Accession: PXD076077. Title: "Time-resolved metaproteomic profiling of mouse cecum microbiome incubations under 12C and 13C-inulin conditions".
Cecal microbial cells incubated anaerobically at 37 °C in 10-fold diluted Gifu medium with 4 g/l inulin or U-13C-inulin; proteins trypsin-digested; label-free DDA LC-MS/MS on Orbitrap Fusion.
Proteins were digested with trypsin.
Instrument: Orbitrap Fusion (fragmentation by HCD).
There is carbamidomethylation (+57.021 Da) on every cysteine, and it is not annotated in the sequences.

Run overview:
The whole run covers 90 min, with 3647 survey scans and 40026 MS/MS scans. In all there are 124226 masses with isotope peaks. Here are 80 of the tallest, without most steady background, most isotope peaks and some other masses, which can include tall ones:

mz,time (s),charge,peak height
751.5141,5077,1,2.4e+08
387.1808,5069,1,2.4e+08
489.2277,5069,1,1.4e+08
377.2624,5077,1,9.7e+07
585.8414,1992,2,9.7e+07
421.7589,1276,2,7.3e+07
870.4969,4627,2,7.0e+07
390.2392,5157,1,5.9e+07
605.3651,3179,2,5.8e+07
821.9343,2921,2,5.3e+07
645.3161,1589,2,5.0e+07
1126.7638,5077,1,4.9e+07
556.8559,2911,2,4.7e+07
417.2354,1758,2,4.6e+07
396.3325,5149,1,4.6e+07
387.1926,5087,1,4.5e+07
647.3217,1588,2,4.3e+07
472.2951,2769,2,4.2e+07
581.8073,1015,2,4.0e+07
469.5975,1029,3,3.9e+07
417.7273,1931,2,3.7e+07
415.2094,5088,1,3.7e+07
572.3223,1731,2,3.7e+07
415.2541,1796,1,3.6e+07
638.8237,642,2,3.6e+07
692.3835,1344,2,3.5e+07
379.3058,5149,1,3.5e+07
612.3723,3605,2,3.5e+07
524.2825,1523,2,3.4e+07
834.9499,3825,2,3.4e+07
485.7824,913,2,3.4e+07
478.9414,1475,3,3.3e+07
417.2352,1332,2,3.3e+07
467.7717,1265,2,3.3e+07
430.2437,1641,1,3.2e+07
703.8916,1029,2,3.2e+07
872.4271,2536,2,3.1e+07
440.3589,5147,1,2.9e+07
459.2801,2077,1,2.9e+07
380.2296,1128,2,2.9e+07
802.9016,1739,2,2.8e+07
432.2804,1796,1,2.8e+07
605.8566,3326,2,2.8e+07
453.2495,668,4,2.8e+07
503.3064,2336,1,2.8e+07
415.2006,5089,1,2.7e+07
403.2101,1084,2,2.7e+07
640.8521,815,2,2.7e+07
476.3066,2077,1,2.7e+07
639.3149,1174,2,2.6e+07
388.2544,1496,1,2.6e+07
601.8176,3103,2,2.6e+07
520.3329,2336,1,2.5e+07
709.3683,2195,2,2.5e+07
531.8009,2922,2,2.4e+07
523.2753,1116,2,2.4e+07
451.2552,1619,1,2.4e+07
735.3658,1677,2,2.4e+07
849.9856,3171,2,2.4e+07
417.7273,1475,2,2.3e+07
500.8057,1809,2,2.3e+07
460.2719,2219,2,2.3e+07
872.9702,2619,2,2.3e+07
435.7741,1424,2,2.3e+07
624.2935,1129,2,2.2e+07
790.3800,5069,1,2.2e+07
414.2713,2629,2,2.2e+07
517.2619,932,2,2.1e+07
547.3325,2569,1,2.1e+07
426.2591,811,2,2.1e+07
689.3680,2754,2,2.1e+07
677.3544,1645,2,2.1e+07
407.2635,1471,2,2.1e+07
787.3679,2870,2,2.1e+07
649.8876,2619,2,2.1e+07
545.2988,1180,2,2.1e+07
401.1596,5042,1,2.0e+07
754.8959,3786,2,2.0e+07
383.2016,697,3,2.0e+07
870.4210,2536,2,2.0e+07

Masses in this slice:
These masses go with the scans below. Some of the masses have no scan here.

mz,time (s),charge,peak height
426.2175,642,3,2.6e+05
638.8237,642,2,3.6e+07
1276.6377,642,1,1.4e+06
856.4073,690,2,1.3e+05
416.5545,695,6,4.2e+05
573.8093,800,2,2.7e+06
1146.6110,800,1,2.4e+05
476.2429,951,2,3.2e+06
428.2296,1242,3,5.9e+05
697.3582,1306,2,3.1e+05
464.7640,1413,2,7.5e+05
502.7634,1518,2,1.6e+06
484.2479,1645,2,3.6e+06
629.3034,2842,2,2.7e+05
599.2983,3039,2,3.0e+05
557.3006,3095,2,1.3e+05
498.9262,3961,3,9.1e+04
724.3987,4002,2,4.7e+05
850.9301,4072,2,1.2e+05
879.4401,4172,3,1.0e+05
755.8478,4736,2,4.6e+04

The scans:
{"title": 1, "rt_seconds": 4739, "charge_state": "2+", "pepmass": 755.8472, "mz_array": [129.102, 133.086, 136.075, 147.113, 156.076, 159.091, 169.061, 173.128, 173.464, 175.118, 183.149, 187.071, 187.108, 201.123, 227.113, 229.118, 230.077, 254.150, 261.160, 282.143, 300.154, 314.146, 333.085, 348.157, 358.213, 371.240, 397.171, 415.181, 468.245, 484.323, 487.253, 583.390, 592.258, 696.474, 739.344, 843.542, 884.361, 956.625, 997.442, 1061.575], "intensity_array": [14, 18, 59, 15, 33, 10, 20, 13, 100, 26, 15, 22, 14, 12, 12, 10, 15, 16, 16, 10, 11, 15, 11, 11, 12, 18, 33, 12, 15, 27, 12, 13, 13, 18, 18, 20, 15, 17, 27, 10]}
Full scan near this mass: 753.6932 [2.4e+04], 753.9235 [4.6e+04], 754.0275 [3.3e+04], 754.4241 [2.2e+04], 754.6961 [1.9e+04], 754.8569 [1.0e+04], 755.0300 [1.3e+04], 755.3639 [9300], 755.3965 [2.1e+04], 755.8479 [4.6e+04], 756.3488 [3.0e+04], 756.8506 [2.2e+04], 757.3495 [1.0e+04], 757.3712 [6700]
Proposed sequence: EGLDVLEYFMSAH
Confidence: firm, 99%
Assignments: [(156.08, "y1"), (227.11, "y2"), (314.15, "y3"), (592.26, "y5"), (884.36, "y7"), (997.44, "y8"), (187.07, "b2"), (300.15, "b3"), (415.18, "b4"), (169.06, "b2-H2O"), (282.14, "b3-H2O"), (397.17, "b4-H2O"), (136.08, "imm Y")]

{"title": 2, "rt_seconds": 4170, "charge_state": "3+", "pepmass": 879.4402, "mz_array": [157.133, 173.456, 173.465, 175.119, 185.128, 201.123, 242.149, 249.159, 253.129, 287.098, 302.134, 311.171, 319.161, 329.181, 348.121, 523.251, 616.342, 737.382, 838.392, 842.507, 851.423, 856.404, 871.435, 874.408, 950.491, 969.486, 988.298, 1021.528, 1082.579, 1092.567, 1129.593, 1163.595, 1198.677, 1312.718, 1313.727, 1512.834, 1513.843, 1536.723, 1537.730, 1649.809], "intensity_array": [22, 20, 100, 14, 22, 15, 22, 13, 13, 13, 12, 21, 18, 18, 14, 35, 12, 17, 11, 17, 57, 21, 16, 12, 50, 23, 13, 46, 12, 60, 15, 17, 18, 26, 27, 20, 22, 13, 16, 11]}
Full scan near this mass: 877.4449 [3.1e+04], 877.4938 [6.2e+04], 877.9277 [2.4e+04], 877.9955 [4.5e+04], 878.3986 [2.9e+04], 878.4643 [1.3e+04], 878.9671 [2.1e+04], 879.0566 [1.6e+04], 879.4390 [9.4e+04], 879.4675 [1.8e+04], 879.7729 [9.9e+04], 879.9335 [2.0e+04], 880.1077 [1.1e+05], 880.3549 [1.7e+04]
Proposed sequence: ALAETDATTIIGGGDSAAAVNTLGFGDK
Confidence: good, 90%
Assignments: [(319.16, "y3"), (523.25, "y5"), (737.38, "y7"), (851.42, "y8"), (950.49, "y9"), (1021.53, "y10"), (1092.57, "y11"), (1163.60, "y12"), (1536.72, "y17"), (1649.81, "y18"), (185.13, "b2"), (874.41, "b9"), (302.13, "y3-NH3"), (856.40, "b9-H2O"), (969.49, "b10-H2O"), (1082.58, "b11-H2O"), (157.13, "a2"), (242.15, "internal AAV"), (287.10, "internal GGGD"), (311.17, "internal NTL-H2O"), (329.18, "internal NTL"), (1537.73, "y17 M+1")]

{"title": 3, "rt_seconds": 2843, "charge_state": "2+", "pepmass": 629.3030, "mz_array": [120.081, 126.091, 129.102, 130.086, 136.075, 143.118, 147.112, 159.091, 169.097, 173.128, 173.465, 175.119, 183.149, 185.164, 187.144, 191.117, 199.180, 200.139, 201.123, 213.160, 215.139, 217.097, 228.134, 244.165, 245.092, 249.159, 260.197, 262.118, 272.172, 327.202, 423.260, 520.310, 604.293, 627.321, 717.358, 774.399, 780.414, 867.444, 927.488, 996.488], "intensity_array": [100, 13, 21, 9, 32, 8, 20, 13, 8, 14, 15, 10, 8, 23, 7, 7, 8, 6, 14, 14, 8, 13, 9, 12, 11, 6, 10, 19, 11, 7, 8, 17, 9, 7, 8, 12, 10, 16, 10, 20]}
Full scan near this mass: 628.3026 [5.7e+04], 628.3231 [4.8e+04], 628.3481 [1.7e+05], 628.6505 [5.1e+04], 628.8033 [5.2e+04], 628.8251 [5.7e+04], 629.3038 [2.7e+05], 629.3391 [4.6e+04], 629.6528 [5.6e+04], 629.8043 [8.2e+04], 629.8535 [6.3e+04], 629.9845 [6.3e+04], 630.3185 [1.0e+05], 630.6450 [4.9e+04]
Proposed sequence: FNESDLEYLK
Confidence: firm, 99%
Assignments: [(147.11, "y1"), (260.20, "y2"), (423.26, "y3"), (780.41, "y6"), (867.44, "y7"), (996.49, "y8"), (262.12, "b2"), (129.10, "y1-H2O"), (130.09, "y1-NH3"), (245.09, "b2-NH3"), (120.08, "imm F"), (136.08, "imm Y")]

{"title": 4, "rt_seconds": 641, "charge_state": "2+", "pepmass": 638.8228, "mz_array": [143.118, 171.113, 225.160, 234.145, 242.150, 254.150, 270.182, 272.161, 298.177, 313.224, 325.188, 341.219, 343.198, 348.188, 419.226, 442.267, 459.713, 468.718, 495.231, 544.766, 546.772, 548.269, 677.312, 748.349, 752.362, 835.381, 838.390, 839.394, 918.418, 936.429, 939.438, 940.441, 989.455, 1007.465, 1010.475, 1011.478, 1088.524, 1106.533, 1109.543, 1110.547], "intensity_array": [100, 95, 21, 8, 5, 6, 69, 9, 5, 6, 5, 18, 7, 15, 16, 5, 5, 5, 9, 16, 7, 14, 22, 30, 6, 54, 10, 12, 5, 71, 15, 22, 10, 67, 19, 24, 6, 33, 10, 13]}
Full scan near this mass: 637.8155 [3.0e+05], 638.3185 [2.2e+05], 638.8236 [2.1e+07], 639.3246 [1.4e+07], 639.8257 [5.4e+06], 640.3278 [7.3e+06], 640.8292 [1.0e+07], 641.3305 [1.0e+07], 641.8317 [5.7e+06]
Proposed sequence: AVVATSAEEANSK
Confidence: firm, 99%
Assignments: [(234.15, "y2"), (348.19, "y3"), (419.23, "y4"), (548.27, "y5"), (677.31, "y6"), (748.35, "y7"), (835.38, "y8"), (936.43, "y9"), (468.72, "y9^2"), (1007.47, "y10"), (1106.53, "y11"), (171.11, "b2"), (270.18, "b3"), (341.22, "b4"), (442.27, "b5"), (918.42, "y9-H2O"), (459.71, "y9-H2O^2"), (989.46, "y10-H2O"), (495.23, "y10-H2O^2"), (1088.52, "y11-H2O"), (544.77, "y11-H2O^2"), (143.12, "a2"), (313.22, "a4"), (254.15, "internal VAT-H2O"), (272.16, "internal VAT")]

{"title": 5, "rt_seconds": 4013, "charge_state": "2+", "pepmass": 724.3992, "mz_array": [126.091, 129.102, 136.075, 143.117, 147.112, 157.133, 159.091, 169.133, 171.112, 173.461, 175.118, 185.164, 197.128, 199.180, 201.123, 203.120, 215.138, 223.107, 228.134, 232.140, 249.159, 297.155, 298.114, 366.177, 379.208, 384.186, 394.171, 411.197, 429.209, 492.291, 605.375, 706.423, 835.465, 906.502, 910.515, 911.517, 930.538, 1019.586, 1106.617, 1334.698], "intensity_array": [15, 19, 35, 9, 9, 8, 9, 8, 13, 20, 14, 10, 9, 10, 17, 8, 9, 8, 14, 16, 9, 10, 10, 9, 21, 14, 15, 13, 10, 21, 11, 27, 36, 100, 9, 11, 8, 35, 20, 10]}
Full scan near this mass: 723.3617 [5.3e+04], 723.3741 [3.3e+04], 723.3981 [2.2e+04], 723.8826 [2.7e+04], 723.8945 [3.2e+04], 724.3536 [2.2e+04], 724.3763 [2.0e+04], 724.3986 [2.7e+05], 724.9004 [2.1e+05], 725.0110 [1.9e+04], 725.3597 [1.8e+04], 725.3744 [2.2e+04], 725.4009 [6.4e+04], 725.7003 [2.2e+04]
Proposed sequence: IGGNSIAETIIFGR
Confidence: firm, 99%
Assignments: [(175.12, "y1"), (232.14, "y2"), (379.21, "y3"), (492.29, "y4"), (605.38, "y5"), (706.42, "y6"), (835.47, "y7"), (906.50, "y8"), (1019.59, "y9"), (1106.62, "y10"), (1334.70, "y13"), (171.11, "b2"), (228.13, "b3"), (429.21, "b5"), (411.20, "b5-H2O"), (143.12, "a2"), (197.13, "internal TI-H2O"), (201.12, "internal SI"), (215.14, "internal TI")]

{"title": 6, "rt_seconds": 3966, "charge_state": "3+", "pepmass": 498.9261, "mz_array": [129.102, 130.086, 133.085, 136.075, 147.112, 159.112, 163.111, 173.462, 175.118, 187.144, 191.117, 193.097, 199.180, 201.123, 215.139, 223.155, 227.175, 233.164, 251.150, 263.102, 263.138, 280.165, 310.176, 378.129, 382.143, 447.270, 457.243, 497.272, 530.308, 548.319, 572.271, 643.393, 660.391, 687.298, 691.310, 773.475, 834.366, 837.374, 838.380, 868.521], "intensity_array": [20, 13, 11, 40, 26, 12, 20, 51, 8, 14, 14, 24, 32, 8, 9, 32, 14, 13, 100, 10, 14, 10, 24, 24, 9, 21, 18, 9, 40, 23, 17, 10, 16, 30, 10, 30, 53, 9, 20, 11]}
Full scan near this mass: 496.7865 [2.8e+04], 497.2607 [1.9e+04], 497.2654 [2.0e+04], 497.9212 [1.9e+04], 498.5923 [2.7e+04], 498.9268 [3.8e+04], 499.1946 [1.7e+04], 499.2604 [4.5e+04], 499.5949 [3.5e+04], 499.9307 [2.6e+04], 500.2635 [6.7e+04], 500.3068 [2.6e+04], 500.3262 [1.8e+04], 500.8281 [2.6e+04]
Proposed sequence: HLPVTIFDDFYK
Confidence: firm, 99%
Assignments: [(147.11, "y1"), (310.18, "y2"), (457.24, "y3"), (572.27, "y4"), (687.30, "y5"), (834.37, "y6"), (251.15, "b2"), (447.27, "b4"), (548.32, "b5"), (129.10, "y1-H2O"), (130.09, "y1-NH3"), (530.31, "b5-H2O"), (643.39, "b6-H2O"), (223.16, "a2"), (187.14, "internal TI-CO"), (201.12, "internal VT"), (215.14, "internal TI"), (263.10, "internal FD"), (378.13, "internal FDD"), (136.08, "imm Y")]

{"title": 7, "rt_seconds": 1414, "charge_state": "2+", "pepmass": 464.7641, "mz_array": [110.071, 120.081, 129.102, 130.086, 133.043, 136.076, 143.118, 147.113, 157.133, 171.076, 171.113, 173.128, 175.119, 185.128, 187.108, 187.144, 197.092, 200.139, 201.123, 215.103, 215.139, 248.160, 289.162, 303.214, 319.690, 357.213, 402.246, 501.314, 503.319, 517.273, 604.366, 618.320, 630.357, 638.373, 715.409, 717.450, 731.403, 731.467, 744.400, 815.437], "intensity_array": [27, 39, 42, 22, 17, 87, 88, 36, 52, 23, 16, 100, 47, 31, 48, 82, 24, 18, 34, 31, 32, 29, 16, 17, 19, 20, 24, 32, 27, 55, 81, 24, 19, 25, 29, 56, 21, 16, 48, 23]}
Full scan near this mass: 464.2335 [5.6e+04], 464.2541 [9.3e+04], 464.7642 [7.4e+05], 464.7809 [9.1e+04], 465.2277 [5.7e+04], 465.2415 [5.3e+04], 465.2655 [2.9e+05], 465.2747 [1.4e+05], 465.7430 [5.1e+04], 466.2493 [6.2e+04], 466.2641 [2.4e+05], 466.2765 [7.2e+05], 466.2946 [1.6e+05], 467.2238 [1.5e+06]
Proposed sequence: unknown

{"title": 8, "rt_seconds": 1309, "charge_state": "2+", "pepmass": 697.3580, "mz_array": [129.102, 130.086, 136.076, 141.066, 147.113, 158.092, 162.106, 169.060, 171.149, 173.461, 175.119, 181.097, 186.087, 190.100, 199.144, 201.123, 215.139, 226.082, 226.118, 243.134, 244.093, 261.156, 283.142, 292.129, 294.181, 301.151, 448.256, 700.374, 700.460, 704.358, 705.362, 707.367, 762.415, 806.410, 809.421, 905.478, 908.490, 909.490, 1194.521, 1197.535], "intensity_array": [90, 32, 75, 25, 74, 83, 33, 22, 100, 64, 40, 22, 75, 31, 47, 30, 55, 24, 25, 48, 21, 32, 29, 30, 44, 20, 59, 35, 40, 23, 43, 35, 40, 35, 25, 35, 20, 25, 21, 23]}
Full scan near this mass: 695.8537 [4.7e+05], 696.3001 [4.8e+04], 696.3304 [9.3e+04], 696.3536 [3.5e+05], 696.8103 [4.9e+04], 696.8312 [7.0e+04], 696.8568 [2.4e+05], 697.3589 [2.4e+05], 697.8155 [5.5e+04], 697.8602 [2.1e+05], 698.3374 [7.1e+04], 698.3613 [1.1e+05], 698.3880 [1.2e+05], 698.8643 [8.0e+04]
Proposed sequence: IENSWGEKPGFK at M+2
Confidence: fair, 70%
Other contenders: another sequence or form, speculative, 30%
Assignments: [(147.11, "y1"), (294.18, "y2"), (448.26, "y4"), (762.42, "y7"), (243.13, "b2"), (129.10, "y1-H2O"), (130.09, "y1-NH3"), (215.14, "a2")]

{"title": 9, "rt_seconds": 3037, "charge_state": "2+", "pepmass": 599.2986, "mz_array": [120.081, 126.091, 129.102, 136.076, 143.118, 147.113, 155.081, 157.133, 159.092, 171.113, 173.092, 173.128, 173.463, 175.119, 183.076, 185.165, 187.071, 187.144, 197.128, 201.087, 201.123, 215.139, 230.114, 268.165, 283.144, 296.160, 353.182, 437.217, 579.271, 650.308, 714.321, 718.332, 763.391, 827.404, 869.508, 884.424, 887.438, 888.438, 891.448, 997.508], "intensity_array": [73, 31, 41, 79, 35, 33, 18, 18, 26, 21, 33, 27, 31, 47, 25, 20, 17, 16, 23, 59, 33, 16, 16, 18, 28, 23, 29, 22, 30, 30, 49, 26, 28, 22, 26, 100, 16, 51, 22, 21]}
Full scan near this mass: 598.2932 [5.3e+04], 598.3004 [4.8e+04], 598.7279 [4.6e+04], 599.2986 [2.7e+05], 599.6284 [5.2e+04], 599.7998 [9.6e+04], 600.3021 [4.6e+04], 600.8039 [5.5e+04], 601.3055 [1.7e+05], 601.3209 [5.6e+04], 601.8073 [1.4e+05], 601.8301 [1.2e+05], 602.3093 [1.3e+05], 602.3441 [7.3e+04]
Proposed sequence: EAIGLNYFDR
Confidence: firm, 99%
Assignments: [(175.12, "y1"), (437.22, "y3"), (714.32, "y5"), (827.40, "y6"), (884.42, "y7"), (997.51, "y8"), (201.09, "b2"), (183.08, "b2-H2O"), (296.16, "b3-H2O"), (353.18, "b4-H2O"), (173.09, "a2"), (143.12, "internal IG-CO"), (171.11, "internal IG"), (120.08, "imm F"), (136.08, "imm Y")]

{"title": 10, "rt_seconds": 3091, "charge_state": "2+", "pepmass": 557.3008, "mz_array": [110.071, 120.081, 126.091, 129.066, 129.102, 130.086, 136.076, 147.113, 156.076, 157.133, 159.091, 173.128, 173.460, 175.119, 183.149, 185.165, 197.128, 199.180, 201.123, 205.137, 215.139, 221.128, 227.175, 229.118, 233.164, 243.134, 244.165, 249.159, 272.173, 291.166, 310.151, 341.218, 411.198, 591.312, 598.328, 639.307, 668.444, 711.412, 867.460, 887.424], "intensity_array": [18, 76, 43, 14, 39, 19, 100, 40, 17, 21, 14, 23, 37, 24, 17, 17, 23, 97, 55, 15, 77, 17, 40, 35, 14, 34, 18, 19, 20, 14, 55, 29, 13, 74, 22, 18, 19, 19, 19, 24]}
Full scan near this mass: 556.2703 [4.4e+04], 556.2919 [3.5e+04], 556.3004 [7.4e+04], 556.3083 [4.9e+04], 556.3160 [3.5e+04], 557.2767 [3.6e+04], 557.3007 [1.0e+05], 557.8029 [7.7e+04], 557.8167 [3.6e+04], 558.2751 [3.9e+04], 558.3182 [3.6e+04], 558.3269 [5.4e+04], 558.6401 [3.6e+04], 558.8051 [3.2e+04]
Proposed sequence: LITFLDTPGH
Confidence: firm, 99%
Assignments: [(156.08, "y1"), (310.15, "y3"), (411.20, "y4"), (639.31, "y6"), (887.42, "y8"), (227.18, "b2"), (199.18, "a2"), (110.07, "imm H"), (120.08, "imm F")]

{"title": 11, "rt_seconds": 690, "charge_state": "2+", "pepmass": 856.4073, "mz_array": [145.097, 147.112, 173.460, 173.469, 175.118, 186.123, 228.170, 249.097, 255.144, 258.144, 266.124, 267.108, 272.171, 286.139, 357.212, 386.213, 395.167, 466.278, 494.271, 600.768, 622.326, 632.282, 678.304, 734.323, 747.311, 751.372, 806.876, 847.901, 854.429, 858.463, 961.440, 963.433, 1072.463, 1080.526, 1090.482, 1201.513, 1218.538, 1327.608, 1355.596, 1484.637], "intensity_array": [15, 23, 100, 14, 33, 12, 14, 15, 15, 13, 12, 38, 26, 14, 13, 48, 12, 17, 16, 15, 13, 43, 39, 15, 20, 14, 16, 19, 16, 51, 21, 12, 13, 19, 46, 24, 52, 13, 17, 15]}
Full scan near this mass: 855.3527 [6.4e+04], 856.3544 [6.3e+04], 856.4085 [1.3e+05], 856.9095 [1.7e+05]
Proposed sequence: VKEHQETLDMDNPR
Confidence: firm, 99%
Assignments: [(175.12, "y1"), (272.17, "y2"), (386.21, "y3"), (632.28, "y5"), (747.31, "y6"), (961.44, "y8"), (1090.48, "y9"), (1218.54, "y10"), (1355.60, "y11"), (678.30, "y11^2"), (1484.64, "y12"), (806.88, "y13^2"), (228.17, "b2"), (357.21, "b3"), (494.27, "b4"), (622.33, "b5"), (751.37, "b6"), (1080.53, "b9"), (255.14, "y2-NH3"), (1072.46, "y9-H2O"), (1201.51, "y10-NH3"), (600.77, "y10-H2O^2"), (466.28, "a4"), (847.90, "prec-NH3^2"), (249.10, "internal EH-H2O"), (258.14, "internal KE"), (266.12, "internal HQ"), (267.11, "internal EH"), (395.17, "internal EHQ")]

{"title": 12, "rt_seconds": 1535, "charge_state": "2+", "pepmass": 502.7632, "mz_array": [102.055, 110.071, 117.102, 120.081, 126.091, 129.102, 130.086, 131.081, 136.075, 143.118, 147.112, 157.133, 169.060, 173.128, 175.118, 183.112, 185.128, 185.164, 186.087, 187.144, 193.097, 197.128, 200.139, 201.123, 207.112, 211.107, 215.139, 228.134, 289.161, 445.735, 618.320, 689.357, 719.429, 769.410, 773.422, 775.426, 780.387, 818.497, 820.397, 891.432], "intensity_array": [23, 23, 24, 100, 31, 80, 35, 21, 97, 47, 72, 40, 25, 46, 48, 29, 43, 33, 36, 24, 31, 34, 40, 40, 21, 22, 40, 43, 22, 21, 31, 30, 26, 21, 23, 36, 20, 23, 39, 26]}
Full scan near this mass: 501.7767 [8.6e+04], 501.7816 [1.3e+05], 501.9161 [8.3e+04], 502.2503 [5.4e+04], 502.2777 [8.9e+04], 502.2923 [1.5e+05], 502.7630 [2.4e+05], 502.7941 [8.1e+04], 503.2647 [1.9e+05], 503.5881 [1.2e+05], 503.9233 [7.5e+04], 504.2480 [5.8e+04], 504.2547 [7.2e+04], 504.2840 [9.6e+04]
Proposed sequence: IAMATLDGGR
Confidence: firm, 99%
Assignments: [(175.12, "y1"), (289.16, "y3"), (618.32, "y6"), (689.36, "y7"), (820.40, "y8"), (891.43, "y9"), (185.13, "b2"), (157.13, "a2")]

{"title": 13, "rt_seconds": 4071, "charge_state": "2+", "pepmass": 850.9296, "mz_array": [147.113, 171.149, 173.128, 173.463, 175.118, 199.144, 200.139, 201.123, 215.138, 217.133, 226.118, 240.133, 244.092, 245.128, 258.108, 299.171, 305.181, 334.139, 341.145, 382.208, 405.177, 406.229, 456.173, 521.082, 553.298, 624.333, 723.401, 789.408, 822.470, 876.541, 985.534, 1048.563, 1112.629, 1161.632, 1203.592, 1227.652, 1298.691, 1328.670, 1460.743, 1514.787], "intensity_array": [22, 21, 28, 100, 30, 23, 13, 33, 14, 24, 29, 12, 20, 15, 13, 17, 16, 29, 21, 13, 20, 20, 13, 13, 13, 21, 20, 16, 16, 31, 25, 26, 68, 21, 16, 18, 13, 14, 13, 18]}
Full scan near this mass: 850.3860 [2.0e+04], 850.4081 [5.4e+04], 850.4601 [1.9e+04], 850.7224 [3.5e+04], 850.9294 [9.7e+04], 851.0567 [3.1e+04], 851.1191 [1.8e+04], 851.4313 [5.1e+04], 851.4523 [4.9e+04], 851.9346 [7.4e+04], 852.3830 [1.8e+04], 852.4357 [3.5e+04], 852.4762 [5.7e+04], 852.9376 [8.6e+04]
Proposed sequence: FPQDDLYVVAFTGTK
Confidence: firm, 99%
Assignments: [(147.11, "y1"), (305.18, "y3"), (406.23, "y4"), (553.30, "y5"), (624.33, "y6"), (723.40, "y7"), (822.47, "y8"), (985.53, "y9"), (1328.67, "y12"), (245.13, "b2"), (217.13, "a2"), (341.15, "internal PQD"), (456.17, "internal PQDD")]

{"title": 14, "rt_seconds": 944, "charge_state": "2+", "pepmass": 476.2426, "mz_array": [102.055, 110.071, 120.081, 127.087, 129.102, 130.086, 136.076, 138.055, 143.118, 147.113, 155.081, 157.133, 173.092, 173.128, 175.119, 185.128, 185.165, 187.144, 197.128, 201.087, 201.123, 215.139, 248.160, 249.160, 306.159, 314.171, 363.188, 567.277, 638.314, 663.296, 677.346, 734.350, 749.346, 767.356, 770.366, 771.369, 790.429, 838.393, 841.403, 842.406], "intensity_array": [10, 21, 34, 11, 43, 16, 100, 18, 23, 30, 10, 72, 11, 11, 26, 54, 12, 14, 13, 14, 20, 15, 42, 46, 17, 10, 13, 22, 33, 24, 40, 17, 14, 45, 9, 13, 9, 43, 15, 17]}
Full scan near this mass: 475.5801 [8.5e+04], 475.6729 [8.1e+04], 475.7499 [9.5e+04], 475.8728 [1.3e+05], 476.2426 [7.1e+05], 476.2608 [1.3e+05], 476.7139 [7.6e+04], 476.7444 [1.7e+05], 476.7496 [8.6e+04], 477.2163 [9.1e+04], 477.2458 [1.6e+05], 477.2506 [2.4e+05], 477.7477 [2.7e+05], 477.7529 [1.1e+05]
Proposed sequence: IAEAGFDTK
Confidence: tentative, 50%
Other contenders: LAEAGFDTK, tentative, 50%
The sequence fits with Ile and with Leu.
Assignments for the first candidate: [(147.11, "y1"), (248.16, "y2"), (363.19, "y3"), (567.28, "y5"), (638.31, "y6"), (767.36, "y7"), (838.39, "y8"), (185.13, "b2"), (314.17, "b3"), (129.10, "y1-H2O"), (130.09, "y1-NH3"), (749.35, "y7-H2O"), (157.13, "a2"), (173.09, "internal AE-CO"), (201.09, "internal AE"), (102.06, "imm E"), (120.08, "imm F")]

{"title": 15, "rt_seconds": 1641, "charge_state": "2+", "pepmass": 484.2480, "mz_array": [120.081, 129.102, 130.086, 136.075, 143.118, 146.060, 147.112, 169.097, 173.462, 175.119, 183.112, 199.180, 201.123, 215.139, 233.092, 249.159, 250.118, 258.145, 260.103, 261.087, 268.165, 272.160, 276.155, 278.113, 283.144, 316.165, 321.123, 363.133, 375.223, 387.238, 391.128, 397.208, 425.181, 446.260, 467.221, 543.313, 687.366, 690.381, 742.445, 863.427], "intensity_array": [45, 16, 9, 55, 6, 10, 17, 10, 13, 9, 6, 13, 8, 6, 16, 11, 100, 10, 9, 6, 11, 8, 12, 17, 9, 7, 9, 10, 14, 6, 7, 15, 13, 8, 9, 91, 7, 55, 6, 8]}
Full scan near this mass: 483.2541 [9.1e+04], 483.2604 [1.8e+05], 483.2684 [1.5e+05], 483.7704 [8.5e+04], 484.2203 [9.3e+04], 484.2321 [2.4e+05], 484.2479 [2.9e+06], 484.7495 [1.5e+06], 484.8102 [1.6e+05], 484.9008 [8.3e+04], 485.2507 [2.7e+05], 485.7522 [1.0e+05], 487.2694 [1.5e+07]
Proposed sequence: NYFPAVEK
Confidence: firm, 99%
Assignments: [(147.11, "y1"), (276.16, "y2"), (375.22, "y3"), (446.26, "y4"), (543.31, "y5"), (272.16, "y5^2"), (690.38, "y6"), (278.11, "b2"), (425.18, "b3"), (129.10, "y1-H2O"), (130.09, "y1-NH3"), (258.15, "y2-H2O"), (260.10, "b2-H2O"), (261.09, "b2-NH3"), (250.12, "a2"), (169.10, "internal PA"), (268.17, "internal PAV"), (316.17, "internal FPA"), (397.21, "internal PAVE"), (120.08, "imm F"), (136.08, "imm Y")]

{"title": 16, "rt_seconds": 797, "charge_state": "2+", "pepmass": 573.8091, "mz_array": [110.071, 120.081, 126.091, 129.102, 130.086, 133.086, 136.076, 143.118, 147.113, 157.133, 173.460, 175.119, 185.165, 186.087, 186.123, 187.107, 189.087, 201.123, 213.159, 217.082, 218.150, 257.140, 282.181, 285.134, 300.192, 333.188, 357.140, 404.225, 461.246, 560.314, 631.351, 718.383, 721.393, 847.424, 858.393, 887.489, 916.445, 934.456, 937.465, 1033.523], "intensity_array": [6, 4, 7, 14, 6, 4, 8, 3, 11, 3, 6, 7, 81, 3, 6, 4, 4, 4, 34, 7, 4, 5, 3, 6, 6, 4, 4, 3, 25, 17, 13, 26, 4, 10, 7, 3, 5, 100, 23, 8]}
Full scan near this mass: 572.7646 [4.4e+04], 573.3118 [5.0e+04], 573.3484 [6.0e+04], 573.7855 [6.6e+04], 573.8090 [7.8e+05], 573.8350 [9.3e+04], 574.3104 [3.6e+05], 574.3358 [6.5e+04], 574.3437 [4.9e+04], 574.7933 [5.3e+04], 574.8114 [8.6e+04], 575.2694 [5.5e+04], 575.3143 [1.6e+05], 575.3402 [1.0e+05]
Proposed sequence: IVSESAVGAGTR
Confidence: firm, 99%
Assignments: [(175.12, "y1"), (333.19, "y3"), (404.23, "y4"), (461.25, "y5"), (560.31, "y6"), (631.35, "y7"), (718.38, "y8"), (847.42, "y9"), (934.46, "y10"), (1033.52, "y11"), (213.16, "b2"), (300.19, "b3"), (916.45, "y10-H2O"), (282.18, "b3-H2O"), (185.17, "a2"), (186.09, "internal GAG"), (187.11, "internal VS"), (189.09, "internal SE-CO"), (217.08, "internal SE")]

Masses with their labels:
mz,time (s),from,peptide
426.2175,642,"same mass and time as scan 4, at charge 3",AVVATSAEEANSK
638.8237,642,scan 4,AVVATSAEEANSK
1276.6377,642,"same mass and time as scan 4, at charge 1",AVVATSAEEANSK
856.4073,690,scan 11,VKEHQETLDMDNPR
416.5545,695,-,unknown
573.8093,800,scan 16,IVSESAVGAGTR
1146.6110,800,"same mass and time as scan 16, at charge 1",IVSESAVGAGTR
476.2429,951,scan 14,IAEAGFDTK (I or L uncertain)
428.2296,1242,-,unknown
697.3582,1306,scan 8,IENSWGEKPGFK at M+2 (uncertain)
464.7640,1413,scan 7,unknown
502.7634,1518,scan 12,IAMATLDGGR
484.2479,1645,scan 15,NYFPAVEK
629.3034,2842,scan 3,FNESDLEYLK
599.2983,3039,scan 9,EAIGLNYFDR
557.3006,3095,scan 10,LITFLDTPGH
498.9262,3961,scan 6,HLPVTIFDDFYK
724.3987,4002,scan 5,IGGNSIAETIIFGR
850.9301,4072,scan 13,FPQDDLYVVAFTGTK
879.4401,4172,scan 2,ALAETDATTIIGGGDSAAAVNTLGFGDK
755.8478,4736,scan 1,EGLDVLEYFMSAH